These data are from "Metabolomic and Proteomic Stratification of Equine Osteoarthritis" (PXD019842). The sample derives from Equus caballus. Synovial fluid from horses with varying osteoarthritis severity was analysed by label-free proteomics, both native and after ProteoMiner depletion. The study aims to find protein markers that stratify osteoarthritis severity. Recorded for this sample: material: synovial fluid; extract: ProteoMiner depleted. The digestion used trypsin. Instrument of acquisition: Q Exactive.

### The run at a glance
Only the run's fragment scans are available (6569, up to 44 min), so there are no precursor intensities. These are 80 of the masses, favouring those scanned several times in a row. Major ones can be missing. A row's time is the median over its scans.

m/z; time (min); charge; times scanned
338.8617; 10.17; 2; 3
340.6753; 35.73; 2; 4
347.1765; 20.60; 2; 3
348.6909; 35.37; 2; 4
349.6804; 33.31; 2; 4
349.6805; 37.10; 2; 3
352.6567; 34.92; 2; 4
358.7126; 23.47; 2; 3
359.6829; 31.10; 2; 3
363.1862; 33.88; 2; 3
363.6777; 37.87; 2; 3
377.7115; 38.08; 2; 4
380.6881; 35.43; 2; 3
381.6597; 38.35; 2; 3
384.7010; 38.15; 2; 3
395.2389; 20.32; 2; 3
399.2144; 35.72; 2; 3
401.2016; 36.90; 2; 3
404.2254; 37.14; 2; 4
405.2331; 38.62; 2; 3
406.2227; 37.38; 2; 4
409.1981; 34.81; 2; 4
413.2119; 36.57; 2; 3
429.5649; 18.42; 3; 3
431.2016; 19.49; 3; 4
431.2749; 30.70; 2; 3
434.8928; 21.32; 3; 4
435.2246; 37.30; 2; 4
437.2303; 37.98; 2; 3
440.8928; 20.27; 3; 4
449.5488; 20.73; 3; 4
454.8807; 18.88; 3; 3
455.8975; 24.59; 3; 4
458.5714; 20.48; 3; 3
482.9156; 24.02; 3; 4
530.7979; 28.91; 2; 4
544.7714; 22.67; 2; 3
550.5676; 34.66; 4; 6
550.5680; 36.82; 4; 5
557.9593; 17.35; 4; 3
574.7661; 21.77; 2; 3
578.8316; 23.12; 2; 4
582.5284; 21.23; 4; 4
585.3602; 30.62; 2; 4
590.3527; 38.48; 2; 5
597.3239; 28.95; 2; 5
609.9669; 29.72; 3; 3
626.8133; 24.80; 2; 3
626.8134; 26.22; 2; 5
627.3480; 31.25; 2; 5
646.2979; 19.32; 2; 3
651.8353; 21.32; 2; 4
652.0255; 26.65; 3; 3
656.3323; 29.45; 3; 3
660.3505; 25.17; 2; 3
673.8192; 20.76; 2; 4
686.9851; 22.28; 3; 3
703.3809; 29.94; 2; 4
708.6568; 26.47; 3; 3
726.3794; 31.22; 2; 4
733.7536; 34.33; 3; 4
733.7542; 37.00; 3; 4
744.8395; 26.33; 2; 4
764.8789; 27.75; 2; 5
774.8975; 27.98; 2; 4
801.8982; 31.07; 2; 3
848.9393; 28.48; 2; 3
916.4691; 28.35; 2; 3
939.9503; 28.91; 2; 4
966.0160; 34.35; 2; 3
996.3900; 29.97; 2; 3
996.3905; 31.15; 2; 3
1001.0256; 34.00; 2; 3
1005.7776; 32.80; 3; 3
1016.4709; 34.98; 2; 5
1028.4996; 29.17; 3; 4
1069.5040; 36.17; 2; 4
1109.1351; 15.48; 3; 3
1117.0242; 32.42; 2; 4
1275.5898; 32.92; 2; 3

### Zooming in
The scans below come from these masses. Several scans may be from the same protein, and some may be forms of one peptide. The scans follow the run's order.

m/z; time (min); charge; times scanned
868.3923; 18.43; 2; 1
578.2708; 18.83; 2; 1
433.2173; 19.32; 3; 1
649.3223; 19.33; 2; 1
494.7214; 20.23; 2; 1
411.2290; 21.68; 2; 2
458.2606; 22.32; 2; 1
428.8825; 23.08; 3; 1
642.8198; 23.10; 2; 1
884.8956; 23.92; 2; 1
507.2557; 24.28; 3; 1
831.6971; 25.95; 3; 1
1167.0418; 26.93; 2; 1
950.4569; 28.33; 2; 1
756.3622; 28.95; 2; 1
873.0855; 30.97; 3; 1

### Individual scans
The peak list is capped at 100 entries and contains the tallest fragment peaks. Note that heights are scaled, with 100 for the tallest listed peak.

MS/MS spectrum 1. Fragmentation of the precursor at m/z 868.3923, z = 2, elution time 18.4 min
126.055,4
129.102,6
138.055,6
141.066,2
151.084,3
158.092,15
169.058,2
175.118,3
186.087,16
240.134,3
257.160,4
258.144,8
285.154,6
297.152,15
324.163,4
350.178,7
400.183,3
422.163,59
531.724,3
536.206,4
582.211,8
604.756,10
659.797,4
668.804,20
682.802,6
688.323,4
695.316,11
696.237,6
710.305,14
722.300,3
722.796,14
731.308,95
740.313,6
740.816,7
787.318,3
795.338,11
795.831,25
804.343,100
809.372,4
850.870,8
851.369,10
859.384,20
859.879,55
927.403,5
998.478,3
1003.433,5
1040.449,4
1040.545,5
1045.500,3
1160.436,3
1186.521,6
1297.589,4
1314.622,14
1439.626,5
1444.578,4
Matched peaks: y6 688.32, y9 +PRV 1040.55, y11 +NC[+57.0215] 1314.62, b2 +NA 186.09, b3 +V 285.15, b4 +D[+21.9819] 422.16, b5 +N 536.21, b6 +C[+57.0215] 696.24, b13++ 731.31, b14++ +Q 795.34, y1-H2O 129.10, y2-NH3 258.14, y11-NH3 1297.59, b2-NH3 169.06, b13-NH3 1444.58, b13-H2O++ 722.30, b13-NH3++ 722.80, a2 158.09, a3 257.16, p-H2O++ 859.38, p-NH3++ 859.88
Interpretation: NAVDNC[+57.0215]PRVPNSDQK + a sodium ion in place of a proton (+21.982 Da) (site open)
Conf.: probable
Other candidates: none close

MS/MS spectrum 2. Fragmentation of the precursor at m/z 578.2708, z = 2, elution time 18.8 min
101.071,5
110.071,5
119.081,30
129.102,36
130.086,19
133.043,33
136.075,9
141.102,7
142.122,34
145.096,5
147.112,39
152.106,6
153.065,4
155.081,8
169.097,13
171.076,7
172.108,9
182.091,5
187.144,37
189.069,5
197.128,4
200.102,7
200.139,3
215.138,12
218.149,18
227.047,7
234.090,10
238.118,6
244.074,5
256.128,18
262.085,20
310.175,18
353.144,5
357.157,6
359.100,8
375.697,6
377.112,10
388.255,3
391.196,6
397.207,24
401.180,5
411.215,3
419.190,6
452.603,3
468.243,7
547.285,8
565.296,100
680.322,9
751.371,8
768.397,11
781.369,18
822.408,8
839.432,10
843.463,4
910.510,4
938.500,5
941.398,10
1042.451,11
Matched peaks: y1 +K 147.11, y2 +Y 310.18, y3 +S 397.21, y4 +A 468.24, y5 +P 565.30, y6 +D 680.32, y7 +T 781.37, y8 +C[+57.0215] 941.40, y9 +T 1042.45, b2 +IT 215.14, y1-H2O 129.10, y1-NH3 130.09, y5-H2O 547.29, b2-H2O 197.13, b3-H2O 357.16, a2 187.14, internal PA-CO 141.10, internal PA 169.10, internal TC[+57.0215]-CO 234.09, internal PAS-H2O 238.12, internal TC[+57.0215]-H2O 244.07, internal PAS 256.13, internal TC[+57.0215] 262.09, internal C[+57.0215]TD-H2O 359.10, internal C[+57.0215]TD 377.11, internal PASY 419.19, Imm-C(cam) 133.04, Imm-Y 136.08
Interpretation: ITC[+57.0215]TDPASYK
Conf.: confident
Other candidates: none close
Probably mixed in: QAISRPDAVAK/2 at m/z 578.33, with b2 200.10, y2 218.15, y4 388.26, b7 768.40, b8 839.43, y8 843.46, b9 938.50

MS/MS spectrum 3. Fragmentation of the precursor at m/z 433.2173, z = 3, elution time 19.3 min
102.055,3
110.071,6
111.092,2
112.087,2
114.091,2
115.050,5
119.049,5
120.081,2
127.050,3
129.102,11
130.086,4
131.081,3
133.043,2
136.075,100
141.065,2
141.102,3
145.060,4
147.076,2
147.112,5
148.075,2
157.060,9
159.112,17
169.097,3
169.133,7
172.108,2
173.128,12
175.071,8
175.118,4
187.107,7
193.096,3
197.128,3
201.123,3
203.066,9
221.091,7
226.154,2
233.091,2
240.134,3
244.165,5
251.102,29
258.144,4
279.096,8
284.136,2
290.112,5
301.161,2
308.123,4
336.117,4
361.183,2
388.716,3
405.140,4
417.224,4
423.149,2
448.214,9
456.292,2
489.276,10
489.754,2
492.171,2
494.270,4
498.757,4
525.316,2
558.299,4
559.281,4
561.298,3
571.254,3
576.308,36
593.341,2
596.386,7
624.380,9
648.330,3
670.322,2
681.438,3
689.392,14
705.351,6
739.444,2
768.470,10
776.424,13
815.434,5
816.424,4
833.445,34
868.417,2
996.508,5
Matched peaks: y1 +K 147.11, y4 +GRE 489.28, y5 +S 576.31, y6 +L 689.39, y7 +S 776.42, y7++ 388.72, y8 +G 833.45, y8++ 417.22, y9 +Y 996.51, y9++ 498.76, b2 +VS 187.11, y1-H2O 129.10, y1-NH3 130.09, y2-H2O 258.14, y5-H2O 558.30, y5-NH3 559.28, y8-H2O 815.43, y8-NH3 816.42, y9-H2O++ 489.75, b2-H2O 169.10, a2 159.11, internal GS-H2O 127.05, internal GS 145.06, internal SL-CO 173.13, internal SD-CO 175.07, internal YG-CO 193.10, internal SL 201.12, internal SD 203.07, internal YG 221.09, internal DY-CO 251.10, internal DY 279.10, internal YGS-H2O 290.11, internal SGR 301.16, internal YGS 308.12, internal DYG 336.12, internal SDYG 423.15, Imm-E 102.06, Imm-R-NH3 112.09, Imm-Y 136.08
Interpretation: VSDYGSLSGREK
Conf.: confident
Other candidates: none close

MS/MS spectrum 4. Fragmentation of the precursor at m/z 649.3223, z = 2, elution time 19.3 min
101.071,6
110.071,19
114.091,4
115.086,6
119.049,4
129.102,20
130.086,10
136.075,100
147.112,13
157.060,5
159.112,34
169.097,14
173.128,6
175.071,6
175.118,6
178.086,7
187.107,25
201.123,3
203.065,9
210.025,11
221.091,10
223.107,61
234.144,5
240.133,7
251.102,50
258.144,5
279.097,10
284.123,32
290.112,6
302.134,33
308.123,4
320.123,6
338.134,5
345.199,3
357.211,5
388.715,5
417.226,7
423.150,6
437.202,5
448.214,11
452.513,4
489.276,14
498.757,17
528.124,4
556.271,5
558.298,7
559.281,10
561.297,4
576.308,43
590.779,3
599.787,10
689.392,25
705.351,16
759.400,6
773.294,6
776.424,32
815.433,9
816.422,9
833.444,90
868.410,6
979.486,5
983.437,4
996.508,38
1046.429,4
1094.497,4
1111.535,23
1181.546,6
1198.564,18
The same neutral mass as scan 3, at another charge and at about the same time. Recurring here: that scan's y5, y6, y7, y7++, y8, y8++, y9 and y9++.
Matched peaks: y1 +K 147.11, y4 +GRE 489.28, y5 +S 576.31, y6 +L 689.39, y6++ 345.20, y7 +S 776.42, y7++ 388.72, y8 +G 833.44, y8++ 417.23, y9 +Y 996.51, y9++ 498.76, y10 +D 1111.54, y10++ 556.27, y11 +S 1198.56, y11++ 599.79, b2 +VS 187.11, b3 +D 302.13, y1-H2O 129.10, y1-NH3 130.09, y2-H2O 258.14, y5-H2O 558.30, y5-NH3 559.28, y7-NH3 759.40, y8-H2O 815.43, y8-NH3 816.42, y9-NH3 979.49, y11-NH3 1181.55, y11-H2O++ 590.78, b2-H2O 169.10, b3-H2O 284.12, a2 159.11, internal SL-CO 173.13, internal SD-CO 175.07, internal SL 201.12, internal SD 203.07, internal YG 221.09, internal DY-CO 251.10, internal DY 279.10, internal YGS-H2O 290.11, internal YGS 308.12, internal SDYG 423.15, Imm-Y 136.08
Interpretation: VSDYGSLSGREK
Conf.: confident
Other candidates: none close

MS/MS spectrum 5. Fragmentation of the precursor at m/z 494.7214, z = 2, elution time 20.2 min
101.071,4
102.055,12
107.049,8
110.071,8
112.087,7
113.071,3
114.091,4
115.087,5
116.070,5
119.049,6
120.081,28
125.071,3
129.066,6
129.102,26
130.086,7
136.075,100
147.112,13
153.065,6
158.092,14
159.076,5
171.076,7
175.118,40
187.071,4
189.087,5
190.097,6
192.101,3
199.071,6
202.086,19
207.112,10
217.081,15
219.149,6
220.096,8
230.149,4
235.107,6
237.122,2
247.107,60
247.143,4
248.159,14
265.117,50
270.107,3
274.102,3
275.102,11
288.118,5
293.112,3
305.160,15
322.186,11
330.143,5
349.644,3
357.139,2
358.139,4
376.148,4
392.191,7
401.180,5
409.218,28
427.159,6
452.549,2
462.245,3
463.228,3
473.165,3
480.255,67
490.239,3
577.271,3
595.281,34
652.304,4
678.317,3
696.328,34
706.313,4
Matched peaks: y1 +R 175.12, y2 +F 322.19, y3 +S 409.22, y4 +A 480.26, y5 +D 595.28, y6 +T 696.33, b2 +EY 293.11, y1-NH3 158.09, y2-NH3 305.16, y3-NH3 392.19, y4-H2O 462.25, y4-NH3 463.23, y5-H2O 577.27, y6-H2O 678.32, b2-H2O 275.10, b3-H2O 376.15, a1 102.06, a2 265.12, internal AS 159.08, internal DA 187.07, internal TD-CO 189.09, internal TD-H2O 199.07, internal SF-CO 207.11, internal TD 217.08, internal SF 235.11, internal TDA-H2O 270.11, internal DAS 274.10, internal TDA 288.12, Imm-R-NH3 112.09, Imm-F 120.08, Imm-Y 136.08
Interpretation: EYTDASFR
Conf.: confident
Other candidates: none close

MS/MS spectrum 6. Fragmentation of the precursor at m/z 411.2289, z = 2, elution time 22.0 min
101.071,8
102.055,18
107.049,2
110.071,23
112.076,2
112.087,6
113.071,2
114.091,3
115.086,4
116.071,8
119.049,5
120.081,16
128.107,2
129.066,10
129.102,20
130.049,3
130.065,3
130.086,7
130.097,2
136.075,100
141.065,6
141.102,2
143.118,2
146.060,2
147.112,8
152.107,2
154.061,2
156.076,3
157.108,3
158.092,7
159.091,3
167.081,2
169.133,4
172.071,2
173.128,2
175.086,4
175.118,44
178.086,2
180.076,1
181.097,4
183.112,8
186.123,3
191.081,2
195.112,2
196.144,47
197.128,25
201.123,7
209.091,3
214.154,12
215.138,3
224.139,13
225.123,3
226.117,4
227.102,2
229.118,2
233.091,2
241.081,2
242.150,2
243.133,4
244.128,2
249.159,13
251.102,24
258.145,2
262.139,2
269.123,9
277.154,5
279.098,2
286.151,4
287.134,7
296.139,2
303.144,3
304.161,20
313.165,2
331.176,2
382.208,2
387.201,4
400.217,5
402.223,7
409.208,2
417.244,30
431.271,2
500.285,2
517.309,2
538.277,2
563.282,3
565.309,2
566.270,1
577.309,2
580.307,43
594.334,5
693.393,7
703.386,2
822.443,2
Matched peaks: y1 +R 175.12, y2 +E 304.16, y3 +L 417.24, y4 +Y 580.31, y5 +L 693.39, b2 +AG 129.07, b3 +L 242.15, y1-H2O 157.11, y1-NH3 158.09, y2-H2O 286.15, y2-NH3 287.13, y3-NH3 400.22, y4-NH3 563.28, b3-H2O 224.14, b4-H2O 387.20, b5-H2O 500.29, a2 101.07, a3 214.15, p-H2O++ 402.22, internal LE-CO 215.14, internal LE-H2O 225.12, internal LE 243.13, internal LY-CO 249.16, internal LY 277.15, Imm-E 102.06, Imm-R-NH3 112.09, Imm-Y 136.08
Interpretation: AGLYLER
Conf.: possible
Other candidates: AGLYELR - unlikely

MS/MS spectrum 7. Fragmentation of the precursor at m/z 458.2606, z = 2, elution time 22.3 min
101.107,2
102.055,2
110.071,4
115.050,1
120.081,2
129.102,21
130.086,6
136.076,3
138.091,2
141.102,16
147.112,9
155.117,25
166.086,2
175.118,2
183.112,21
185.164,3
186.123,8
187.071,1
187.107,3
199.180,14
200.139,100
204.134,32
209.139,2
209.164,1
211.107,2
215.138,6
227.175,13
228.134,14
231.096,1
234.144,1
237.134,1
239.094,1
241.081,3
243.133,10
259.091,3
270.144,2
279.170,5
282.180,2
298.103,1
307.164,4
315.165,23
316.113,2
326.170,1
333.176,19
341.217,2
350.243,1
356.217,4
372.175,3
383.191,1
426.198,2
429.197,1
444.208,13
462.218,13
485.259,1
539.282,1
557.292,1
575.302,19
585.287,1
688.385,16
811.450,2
Matched peaks: y1 +K 147.11, y2 +G 204.13, y3 +E 333.18, y4 +E 462.22, y5 +L 575.30, y6 +I 688.39, b2 +NI 228.13, b3 +I 341.22, y1-H2O 129.10, y1-NH3 130.09, y2-H2O 186.12, y2-NH3 187.11, y3-H2O 315.17, y4-H2O 444.21, y5-H2O 557.29, b2-NH3 211.11, a2 200.14, internal EG 187.07, internal II-CO 199.18, internal LE-CO 215.14, internal II 227.18, internal EE-CO 231.10, internal EE-H2O 241.08, internal LE 243.13, internal EE 259.09, internal EEG-H2O 298.10, internal EEG 316.11, internal ILE 356.22, internal LEE 372.18, internal LEEG 429.20, internal ILEE 485.26, Imm-K 101.11, Imm-E 102.06
Interpretation: NIILEEGK
Conf.: confident
Other candidates: none close

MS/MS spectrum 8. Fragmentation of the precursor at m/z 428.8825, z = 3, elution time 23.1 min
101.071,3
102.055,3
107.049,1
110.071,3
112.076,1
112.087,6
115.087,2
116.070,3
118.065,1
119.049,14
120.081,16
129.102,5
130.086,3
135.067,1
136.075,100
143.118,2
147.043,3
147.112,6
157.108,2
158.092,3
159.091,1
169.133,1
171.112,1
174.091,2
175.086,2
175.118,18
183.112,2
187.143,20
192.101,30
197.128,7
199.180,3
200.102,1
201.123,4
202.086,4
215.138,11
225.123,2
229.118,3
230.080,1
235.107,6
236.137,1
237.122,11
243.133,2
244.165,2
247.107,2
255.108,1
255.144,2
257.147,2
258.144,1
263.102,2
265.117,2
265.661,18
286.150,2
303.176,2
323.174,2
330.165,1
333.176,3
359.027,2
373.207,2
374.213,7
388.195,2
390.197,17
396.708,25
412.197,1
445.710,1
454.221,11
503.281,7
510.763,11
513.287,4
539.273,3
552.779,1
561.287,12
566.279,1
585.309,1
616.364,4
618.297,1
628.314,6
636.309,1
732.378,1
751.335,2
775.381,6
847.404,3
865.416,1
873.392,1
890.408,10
Matched peaks: y1 +R 175.12, y2 +Q 303.18, y3 +A 374.21, y4++ +R 265.66, y5++ +D 323.17, y6++ +F 396.71, y7++ +D 454.22, y8++ +L 510.76, y9++ +T 561.29, b2 +YT 265.12, y1-H2O 157.11, y1-NH3 158.09, y2-NH3 286.15, y4-NH3 513.29, y4-NH3++ 257.15, y5-NH3 628.31, y6-NH3 775.38, y6-NH3++ 388.20, y7-NH3 890.41, y7-NH3++ 445.71, y9-NH3++ 552.78, b2-H2O 247.11, a2 237.12, internal TL-CO 187.14, internal TL-H2O 197.13, internal AQ 200.10, internal LD-CO 201.12, internal TL 215.14, internal LD 229.12, internal DF-CO 235.11, internal DF 263.10, internal TLD 330.17, Imm-Q 101.07, Imm-R-NH3 112.09, Imm-F 120.08, Imm-Y 136.08
Interpretation: YTLDFDRAQR
Conf.: confident
Other candidates: none close
Probably mixed in: ELLIGGEK/2 at m/z 429.75, with y1 147.11, b2 243.13, y3 333.18, y4 390.20, y5 503.28, y6 616.36

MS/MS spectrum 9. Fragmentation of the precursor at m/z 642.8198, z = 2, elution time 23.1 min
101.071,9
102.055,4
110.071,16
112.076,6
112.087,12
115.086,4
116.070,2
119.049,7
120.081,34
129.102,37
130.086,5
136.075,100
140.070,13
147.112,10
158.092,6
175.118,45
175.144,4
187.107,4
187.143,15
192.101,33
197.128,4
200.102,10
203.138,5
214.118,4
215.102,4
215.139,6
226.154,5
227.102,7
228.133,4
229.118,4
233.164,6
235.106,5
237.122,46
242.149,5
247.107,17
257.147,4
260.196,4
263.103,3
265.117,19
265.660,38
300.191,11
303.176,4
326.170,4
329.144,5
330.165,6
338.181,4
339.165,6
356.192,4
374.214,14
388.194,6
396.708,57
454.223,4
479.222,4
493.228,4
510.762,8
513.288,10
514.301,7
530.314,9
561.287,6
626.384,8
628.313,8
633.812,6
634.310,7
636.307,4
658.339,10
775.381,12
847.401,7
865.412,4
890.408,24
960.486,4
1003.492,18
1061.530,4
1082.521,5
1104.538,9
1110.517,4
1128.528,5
Same neutral mass as scan 8, at another charge and at about the same time. Recurring here: scan 8's b2, y1, y2, y3, y6++, y7++, y8++ and y9++.
Matched peaks: y1 +R 175.12, y2 +Q 303.18, y3 +A 374.21, y4 +R 530.31, y6++ +FD 396.71, y7++ +D 454.22, y8++ +L 510.76, y9++ +T 561.29, b2 +YT 265.12, b4 +LD 493.23, b9 1110.52, y1-NH3 158.09, y4-NH3 513.29, y5-NH3 628.31, y6-NH3 775.38, y6-NH3++ 388.19, y7-NH3 890.41, y8-NH3 1003.49, y9-NH3 1104.54, b2-H2O 247.11, a2 237.12, a9 1082.52, p-H2O++ 633.81, p-NH3++ 634.31, internal TL-CO 187.14, internal TL-H2O 197.13, internal AQ 200.10, internal TL 215.14, internal LD 229.12, internal DF-CO 235.11, internal DF 263.10, internal TLD 330.17, Imm-Q 101.07, Imm-R-NH3 112.09, Imm-F 120.08, Imm-Y 136.08
Interpretation: YTLDFDRAQR
Conf.: confident
Other candidates: none close

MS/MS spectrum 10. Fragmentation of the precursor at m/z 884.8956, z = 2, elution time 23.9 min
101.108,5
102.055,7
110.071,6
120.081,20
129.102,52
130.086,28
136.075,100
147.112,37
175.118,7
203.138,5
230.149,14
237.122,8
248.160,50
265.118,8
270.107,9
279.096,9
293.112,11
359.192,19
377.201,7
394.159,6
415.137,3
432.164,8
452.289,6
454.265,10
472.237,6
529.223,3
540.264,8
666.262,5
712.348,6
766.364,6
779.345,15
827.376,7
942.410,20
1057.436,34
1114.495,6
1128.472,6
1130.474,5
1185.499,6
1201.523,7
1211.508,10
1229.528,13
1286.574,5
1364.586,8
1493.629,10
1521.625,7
Matched peaks: y1 +K 147.11, y2 +T 248.16, y3 +E 377.20, y4 +Y 540.26, y6 +AT 712.35, y7 +D 827.38, b3 +DC[+57.0215]R 432.16, b5 +YA 666.26, b6 +L 779.35, b7 +Y 942.41, b8 +D 1057.44, b8++ 529.22, b9 +A 1128.47, b10 +T 1229.53, b12 +YE 1521.63, y1-H2O 129.10, y1-NH3 130.09, y2-H2O 230.15, y3-H2O 359.19, b3-NH3 415.14, b10-H2O 1211.51, a10 1201.52, a12 1493.63, internal TY-CO 237.12, internal TY 265.12, internal YD 279.10, internal YE 293.11, internal TYE 394.16, Imm-K 101.11, Imm-E 102.06, Imm-Y 136.08
Interpretation: DC[+57.0215]RYALYDATYETK
Conf.: confident
Other candidates: none close

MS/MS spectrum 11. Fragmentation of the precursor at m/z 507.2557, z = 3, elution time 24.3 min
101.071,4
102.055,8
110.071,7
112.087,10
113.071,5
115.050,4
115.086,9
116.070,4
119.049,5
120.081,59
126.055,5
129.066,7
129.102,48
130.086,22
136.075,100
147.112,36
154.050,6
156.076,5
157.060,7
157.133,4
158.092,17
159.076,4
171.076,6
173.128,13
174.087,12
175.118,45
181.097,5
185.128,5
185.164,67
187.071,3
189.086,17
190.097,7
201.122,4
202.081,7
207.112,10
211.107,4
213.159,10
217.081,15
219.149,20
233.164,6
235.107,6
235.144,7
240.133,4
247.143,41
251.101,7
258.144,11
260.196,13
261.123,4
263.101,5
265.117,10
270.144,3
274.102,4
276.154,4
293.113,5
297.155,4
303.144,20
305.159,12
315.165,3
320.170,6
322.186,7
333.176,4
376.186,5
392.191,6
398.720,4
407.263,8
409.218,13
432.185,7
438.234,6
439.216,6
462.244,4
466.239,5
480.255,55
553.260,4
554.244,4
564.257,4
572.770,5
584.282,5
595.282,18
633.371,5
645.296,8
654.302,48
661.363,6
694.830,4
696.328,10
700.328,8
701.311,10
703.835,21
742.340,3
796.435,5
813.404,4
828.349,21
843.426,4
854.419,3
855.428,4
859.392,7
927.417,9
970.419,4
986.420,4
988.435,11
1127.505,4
Against scan 5, the neutral mass is about 531.32 Da heavier. Shared peaks include scan 5's y1, y2, y3, y4, y5 and y6.
Matched peaks: y1 +R 175.12, y2 +F 322.19, y3 +S 409.22, y4 +A 480.26, y5 +D 595.28, y6 +T 696.33, y7 +Y 859.39, y8 +E 988.44, y9++ +R 572.77, y10++ +Y 654.30, y11++ +V 703.84, b2 +LV 213.16, b5 +YRE 661.36, y1-NH3 158.09, y2-NH3 305.16, y3-NH3 392.19, y4-H2O 462.24, y8-H2O 970.42, y9-NH3 1127.51, y9-NH3++ 564.26, y10-H2O++ 645.30, y11-H2O++ 694.83, a2 185.16, a5 633.37, internal AS 159.08, internal DA 187.07, internal TD-CO 189.09, internal SF-CO 207.11, internal TD 217.08, internal SF 235.11, internal YT 265.12, internal DAS 274.10, internal EY 293.11, internal YR 320.17, Imm-E 102.06, Imm-R-NH3 112.09, Imm-F 120.08, Imm-Y 136.08
Interpretation: LVYREYTDASFR
Conf.: confident
Other candidates: none close

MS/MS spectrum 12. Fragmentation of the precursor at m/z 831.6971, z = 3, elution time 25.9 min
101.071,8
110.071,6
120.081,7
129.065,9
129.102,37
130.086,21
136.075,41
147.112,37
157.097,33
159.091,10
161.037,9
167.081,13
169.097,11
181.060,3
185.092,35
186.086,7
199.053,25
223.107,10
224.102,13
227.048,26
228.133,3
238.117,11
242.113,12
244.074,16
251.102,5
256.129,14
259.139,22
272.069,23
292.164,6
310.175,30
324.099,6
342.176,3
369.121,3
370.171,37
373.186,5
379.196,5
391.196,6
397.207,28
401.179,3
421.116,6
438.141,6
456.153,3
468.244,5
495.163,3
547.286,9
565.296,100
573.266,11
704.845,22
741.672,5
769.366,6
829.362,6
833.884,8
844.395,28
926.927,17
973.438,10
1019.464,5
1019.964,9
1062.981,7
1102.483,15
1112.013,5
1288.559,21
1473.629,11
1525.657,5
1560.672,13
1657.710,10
Compared with scan 2, the neutral mass is about 1337.54 Da heavier. Recurring here: scan 2's y1, y2, y3, y4 and y5.
Matched peaks: y1 +K 147.11, y2 +Y 310.18, y3 +S 397.21, y4 +A 468.24, y5 +P 565.30, y12++ 704.85, y13++ +E 769.37, y14++ +E 833.88, y15++ +W 926.93, y17++ +GQ 1019.46, y18++ +S 1062.98, b2 +C[+57.0215]Q[-17.0265] 272.07, b3 +P 369.12, b4 +S 456.15, y1-H2O 129.10, y1-NH3 130.09, y2-H2O 292.16, y3-H2O 379.20, y5-H2O 547.29, b4-H2O 438.14, b5-H2O 495.16, a2 244.07, internal PS-CO 157.10, internal PS-H2O 167.08, internal PA 169.10, internal PS 185.09, internal GQ 186.09, internal SY-CO 223.11, internal PSG-H2O 224.10, internal PAS-H2O 238.12, internal PSG 242.11, internal SY 251.10, internal PAS 256.13, internal PSGQ 370.17, Imm-Q 101.07, Imm-Y 136.08, Imm-W 159.09, y17++ iso1 1019.96
Interpretation: C[+57.0215]Q[-17.0265]PSGQWEEPRITC[+57.0215]TDPASYK
Conf.: likely
Other candidates: none close

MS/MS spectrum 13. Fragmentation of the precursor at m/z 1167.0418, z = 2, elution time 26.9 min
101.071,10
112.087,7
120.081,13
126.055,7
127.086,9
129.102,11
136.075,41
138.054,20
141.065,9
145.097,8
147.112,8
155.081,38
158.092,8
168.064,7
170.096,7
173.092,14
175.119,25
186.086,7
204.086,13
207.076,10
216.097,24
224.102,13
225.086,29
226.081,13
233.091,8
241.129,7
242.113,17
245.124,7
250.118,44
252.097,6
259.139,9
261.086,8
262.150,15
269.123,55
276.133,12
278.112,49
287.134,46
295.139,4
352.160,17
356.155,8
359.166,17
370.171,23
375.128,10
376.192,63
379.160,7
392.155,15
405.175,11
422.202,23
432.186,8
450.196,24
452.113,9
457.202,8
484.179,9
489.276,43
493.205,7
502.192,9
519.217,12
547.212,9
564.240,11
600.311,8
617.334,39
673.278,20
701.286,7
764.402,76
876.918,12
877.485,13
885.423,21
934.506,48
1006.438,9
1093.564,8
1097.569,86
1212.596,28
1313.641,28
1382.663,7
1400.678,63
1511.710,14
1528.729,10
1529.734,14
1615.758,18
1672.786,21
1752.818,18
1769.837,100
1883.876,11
Matched peaks: y1 +R 175.12, y2 +S 262.15, y3 +N 376.19, y4 +I 489.28, y5 +Q 617.33, y6 +F 764.40, y7 +I 877.49, y8 +G 934.51, y9 +Y 1097.57, y10 +D 1212.60, y11 +T 1313.64, y12 +S 1400.68, y13 +Q 1528.73, y14 +S 1615.76, y15 +G 1672.79, y16 +P 1769.84, y16++ 885.42, y17 +N 1883.88, b2 +AT 173.09, b3 +N 287.13, b4 +Y 450.20, b5 +N 564.24, y1-NH3 158.09, y2-NH3 245.12, y3-NH3 359.17, y5-NH3 600.31, y12-H2O 1382.66, y13-NH3 1511.71, y16-NH3 1752.82, y16-NH3++ 876.92, b2-H2O 155.08, b3-H2O 269.12, b4-H2O 432.19, b5-NH3 547.21, b7-NH3 701.29, a2 145.10, a3 259.14, a4 422.20, internal TN 216.10, internal PGS-H2O 224.10, internal PGS 242.11, internal NY-CO 250.12, internal FQ 276.13, internal NY 278.11, internal NPGS 356.16, internal PGSQ 370.17, internal TNY 379.16, internal NYN 392.16, internal PGSQS 457.20, internal TNYN 493.21, Imm-Q 101.07, Imm-R-NH3 112.09, Imm-F 120.08, Imm-Y 136.08, y13 iso1 1529.73
Interpretation: ATNYNPGSQSTDYGIFQINSR
Conf.: confident
Other candidates: none close

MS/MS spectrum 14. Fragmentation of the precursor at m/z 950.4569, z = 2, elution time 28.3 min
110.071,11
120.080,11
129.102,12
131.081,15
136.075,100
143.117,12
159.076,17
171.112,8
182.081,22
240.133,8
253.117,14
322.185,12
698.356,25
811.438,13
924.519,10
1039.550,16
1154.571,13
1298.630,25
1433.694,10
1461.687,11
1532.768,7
Matched peaks: y1 +Y 182.08, y2 +A 253.12, b2 +GI 171.11, b7 698.36, b8 +I 811.44, b9 +L 924.52, b10 +D 1039.55, b11 +D 1154.57, b13 +SG 1298.63, b14 +Y 1461.69, a2 143.12, a14 1433.69, internal SA-CO 131.08, internal SA 159.08, Imm-Y 136.08
Interpretation: GIAGRQDILDDSGYVSAY
Conf.: confident
Other candidates: none close

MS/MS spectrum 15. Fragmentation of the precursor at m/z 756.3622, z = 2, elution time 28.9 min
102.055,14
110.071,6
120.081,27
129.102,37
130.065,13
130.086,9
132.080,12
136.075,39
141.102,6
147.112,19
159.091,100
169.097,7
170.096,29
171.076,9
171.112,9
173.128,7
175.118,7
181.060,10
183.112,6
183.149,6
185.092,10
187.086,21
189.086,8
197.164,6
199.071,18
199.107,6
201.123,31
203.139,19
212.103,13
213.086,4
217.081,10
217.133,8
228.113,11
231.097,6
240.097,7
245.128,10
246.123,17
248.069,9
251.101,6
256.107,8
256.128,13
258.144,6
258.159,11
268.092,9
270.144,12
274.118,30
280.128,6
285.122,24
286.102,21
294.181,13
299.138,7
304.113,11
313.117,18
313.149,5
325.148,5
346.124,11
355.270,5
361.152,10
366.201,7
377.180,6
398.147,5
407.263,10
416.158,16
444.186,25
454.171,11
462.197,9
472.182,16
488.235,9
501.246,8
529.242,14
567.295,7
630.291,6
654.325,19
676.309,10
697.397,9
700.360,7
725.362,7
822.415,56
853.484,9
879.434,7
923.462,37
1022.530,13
Matched peaks: y1 +K 147.11, y2 +F 294.18, y3 +L 407.26, y4 +C[+57.0215] 567.30, y5 +S 654.33, y6 +A 725.36, y7 +P 822.42, y8 +T 923.46, y9 +V 1022.53, b2 +ES 217.08, b3 +S 304.11, y1-H2O 129.10, y1-NH3 130.09, b2-H2O 199.07, b3-H2O 286.10, b4-H2O 472.18, a1 102.06, a2 189.09, internal PAS 256.13, internal TPA 270.14, internal SSW 361.15, internal PASC[+57.0215] 416.16, internal PASC[+57.0215]L 529.24, internal PASC[+57.0215]LF 676.31, Imm-F 120.08, Imm-W 159.09
Interpretation: ESSWVTPASC[+57.0215]LFK
Conf.: confident
Other candidates: none close

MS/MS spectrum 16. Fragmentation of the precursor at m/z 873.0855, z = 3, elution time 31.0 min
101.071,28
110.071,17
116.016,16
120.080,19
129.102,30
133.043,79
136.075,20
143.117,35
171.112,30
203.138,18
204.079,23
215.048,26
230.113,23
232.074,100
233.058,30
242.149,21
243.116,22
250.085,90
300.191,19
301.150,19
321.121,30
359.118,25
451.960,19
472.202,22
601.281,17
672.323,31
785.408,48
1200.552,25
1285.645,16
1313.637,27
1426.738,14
Matched peaks: y2 +C[+57.0215]A 250.09, y3 +A 321.12, b2 +AV 171.11, b6 672.32, b7 +I 785.41, b11 1200.55, b12 +L 1313.64, b13 +L 1426.74, y2-H2O 232.07, a2 143.12, a12 1285.65, internal AVA 242.15, internal TQA 301.15, internal QDD 359.12, internal LQDD 472.20, Imm-Q 101.07, Imm-C(cam) 133.04
Interpretation: AVNAC[+57.0215]RIPC[+57.0215]SALLQDDITQAVAC[+57.0215]A
Conf.: probable
Other candidates: none close

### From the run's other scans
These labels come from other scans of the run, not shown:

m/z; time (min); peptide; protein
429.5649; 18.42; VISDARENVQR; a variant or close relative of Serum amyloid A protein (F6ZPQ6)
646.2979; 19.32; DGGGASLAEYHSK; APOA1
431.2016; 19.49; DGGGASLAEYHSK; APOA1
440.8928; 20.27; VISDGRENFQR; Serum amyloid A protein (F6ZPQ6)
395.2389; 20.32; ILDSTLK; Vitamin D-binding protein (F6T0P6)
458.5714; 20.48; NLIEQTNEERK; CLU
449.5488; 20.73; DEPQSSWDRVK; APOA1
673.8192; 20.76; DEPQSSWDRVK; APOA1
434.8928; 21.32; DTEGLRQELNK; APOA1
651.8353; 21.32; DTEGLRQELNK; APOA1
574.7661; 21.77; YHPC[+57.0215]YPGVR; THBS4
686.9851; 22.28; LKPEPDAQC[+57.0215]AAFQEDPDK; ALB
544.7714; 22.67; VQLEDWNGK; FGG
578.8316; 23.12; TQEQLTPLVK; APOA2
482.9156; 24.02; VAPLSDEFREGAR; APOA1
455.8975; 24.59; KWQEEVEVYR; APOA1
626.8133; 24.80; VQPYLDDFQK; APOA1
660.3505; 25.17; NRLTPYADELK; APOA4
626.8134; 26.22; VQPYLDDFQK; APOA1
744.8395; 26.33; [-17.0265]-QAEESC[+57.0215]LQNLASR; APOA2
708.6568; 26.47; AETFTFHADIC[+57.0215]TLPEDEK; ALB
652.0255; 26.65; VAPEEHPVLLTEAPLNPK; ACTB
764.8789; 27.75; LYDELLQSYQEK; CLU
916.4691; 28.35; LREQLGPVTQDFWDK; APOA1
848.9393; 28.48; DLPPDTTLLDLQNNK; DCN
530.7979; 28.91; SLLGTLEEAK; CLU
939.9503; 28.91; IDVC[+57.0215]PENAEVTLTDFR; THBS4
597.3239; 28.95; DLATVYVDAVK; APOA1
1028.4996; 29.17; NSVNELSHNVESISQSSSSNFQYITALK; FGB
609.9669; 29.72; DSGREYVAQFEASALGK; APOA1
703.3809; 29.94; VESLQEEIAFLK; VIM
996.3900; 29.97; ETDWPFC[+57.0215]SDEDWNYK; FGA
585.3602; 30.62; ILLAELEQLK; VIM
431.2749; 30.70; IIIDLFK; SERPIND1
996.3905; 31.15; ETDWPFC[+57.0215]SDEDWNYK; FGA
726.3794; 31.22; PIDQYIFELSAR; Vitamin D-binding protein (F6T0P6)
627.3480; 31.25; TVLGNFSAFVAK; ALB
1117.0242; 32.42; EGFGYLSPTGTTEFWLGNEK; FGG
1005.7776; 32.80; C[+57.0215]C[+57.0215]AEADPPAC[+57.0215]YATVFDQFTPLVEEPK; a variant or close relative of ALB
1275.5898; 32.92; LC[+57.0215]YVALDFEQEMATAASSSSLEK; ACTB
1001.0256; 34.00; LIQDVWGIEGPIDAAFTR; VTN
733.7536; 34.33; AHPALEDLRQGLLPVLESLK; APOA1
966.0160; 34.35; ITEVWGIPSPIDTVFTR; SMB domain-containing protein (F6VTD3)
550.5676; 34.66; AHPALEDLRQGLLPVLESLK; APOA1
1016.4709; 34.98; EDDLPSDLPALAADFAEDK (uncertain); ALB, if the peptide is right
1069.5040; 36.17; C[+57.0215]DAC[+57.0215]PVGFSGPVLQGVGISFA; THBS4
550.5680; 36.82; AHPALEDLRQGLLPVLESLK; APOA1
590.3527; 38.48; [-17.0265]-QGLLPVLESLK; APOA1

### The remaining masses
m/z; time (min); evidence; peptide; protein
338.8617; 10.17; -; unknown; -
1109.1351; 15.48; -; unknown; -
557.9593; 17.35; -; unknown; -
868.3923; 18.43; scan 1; NAVDNC[+57.0215]PRVPNSDQK with a sodium ion in place of a proton (+21.982 Da); the site is not settled; COMP
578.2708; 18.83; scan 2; ITC[+57.0215]TDPASYK; ACAN
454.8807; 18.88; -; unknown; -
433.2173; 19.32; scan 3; VSDYGSLSGREK; CTSZ
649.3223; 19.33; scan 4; VSDYGSLSGREK; CTSZ
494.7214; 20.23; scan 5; EYTDASFR; Ceruloplasmin (F6PQ46)
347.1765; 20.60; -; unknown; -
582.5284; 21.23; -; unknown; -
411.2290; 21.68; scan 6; AGLYLER (uncertain); -
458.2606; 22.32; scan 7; NIILEEGK; CFL1
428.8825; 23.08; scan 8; YTLDFDRAQR; ACAN
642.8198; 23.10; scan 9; YTLDFDRAQR; ACAN
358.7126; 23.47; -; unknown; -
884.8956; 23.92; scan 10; DC[+57.0215]RYALYDATYETK; CFL1
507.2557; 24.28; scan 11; LVYREYTDASFR; Ceruloplasmin (F6PQ46)
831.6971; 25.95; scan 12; C[+57.0215]Q[-17.0265]PSGQWEEPRITC[+57.0215]TDPASYK (uncertain); ACAN, if the peptide is right
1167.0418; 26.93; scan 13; ATNYNPGSQSTDYGIFQINSR; LYZ
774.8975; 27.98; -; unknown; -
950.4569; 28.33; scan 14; GIAGRQDILDDSGYVSAY; TPPP3
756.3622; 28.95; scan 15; ESSWVTPASC[+57.0215]LFK; IQGAP2
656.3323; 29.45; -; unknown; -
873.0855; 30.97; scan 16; AVNAC[+57.0215]RIPC[+57.0215]SALLQDDITQAVAC[+57.0215]A; LYZ
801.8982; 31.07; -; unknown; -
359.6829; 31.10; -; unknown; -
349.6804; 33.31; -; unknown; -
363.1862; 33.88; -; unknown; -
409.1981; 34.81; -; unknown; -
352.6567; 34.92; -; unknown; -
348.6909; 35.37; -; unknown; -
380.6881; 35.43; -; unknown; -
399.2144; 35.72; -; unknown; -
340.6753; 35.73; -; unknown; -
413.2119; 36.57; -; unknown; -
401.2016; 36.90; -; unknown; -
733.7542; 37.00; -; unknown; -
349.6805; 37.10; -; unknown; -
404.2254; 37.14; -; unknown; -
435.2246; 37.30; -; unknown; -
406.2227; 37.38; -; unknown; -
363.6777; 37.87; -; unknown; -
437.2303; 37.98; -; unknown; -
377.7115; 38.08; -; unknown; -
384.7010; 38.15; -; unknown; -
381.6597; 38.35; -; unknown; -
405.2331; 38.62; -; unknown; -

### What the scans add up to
- Scans 2, 8 and 9: 2 peptides of Aggrecan core protein (ACAN, F7C3C6). These scans cover residues 164-173 and 2636-2645 of its 2665 residues. Scan 12 may belong here too.
- Scans 5 and 11: 2 peptides of Ceruloplasmin (CP, F6PQ46). These scans cover residues 422-433 of its 1066 residues.
- Scans 7 and 10: 2 peptides of Cofilin 1 (CFL1, F7DXG8). These scans cover residues 76-83 and 109-122 of its 196 residues.
- Scans 13 and 16: 2 peptides of lysozyme (LYZ, F7CU94). These scans cover residues 60-80 and 91-114 of its 148 residues.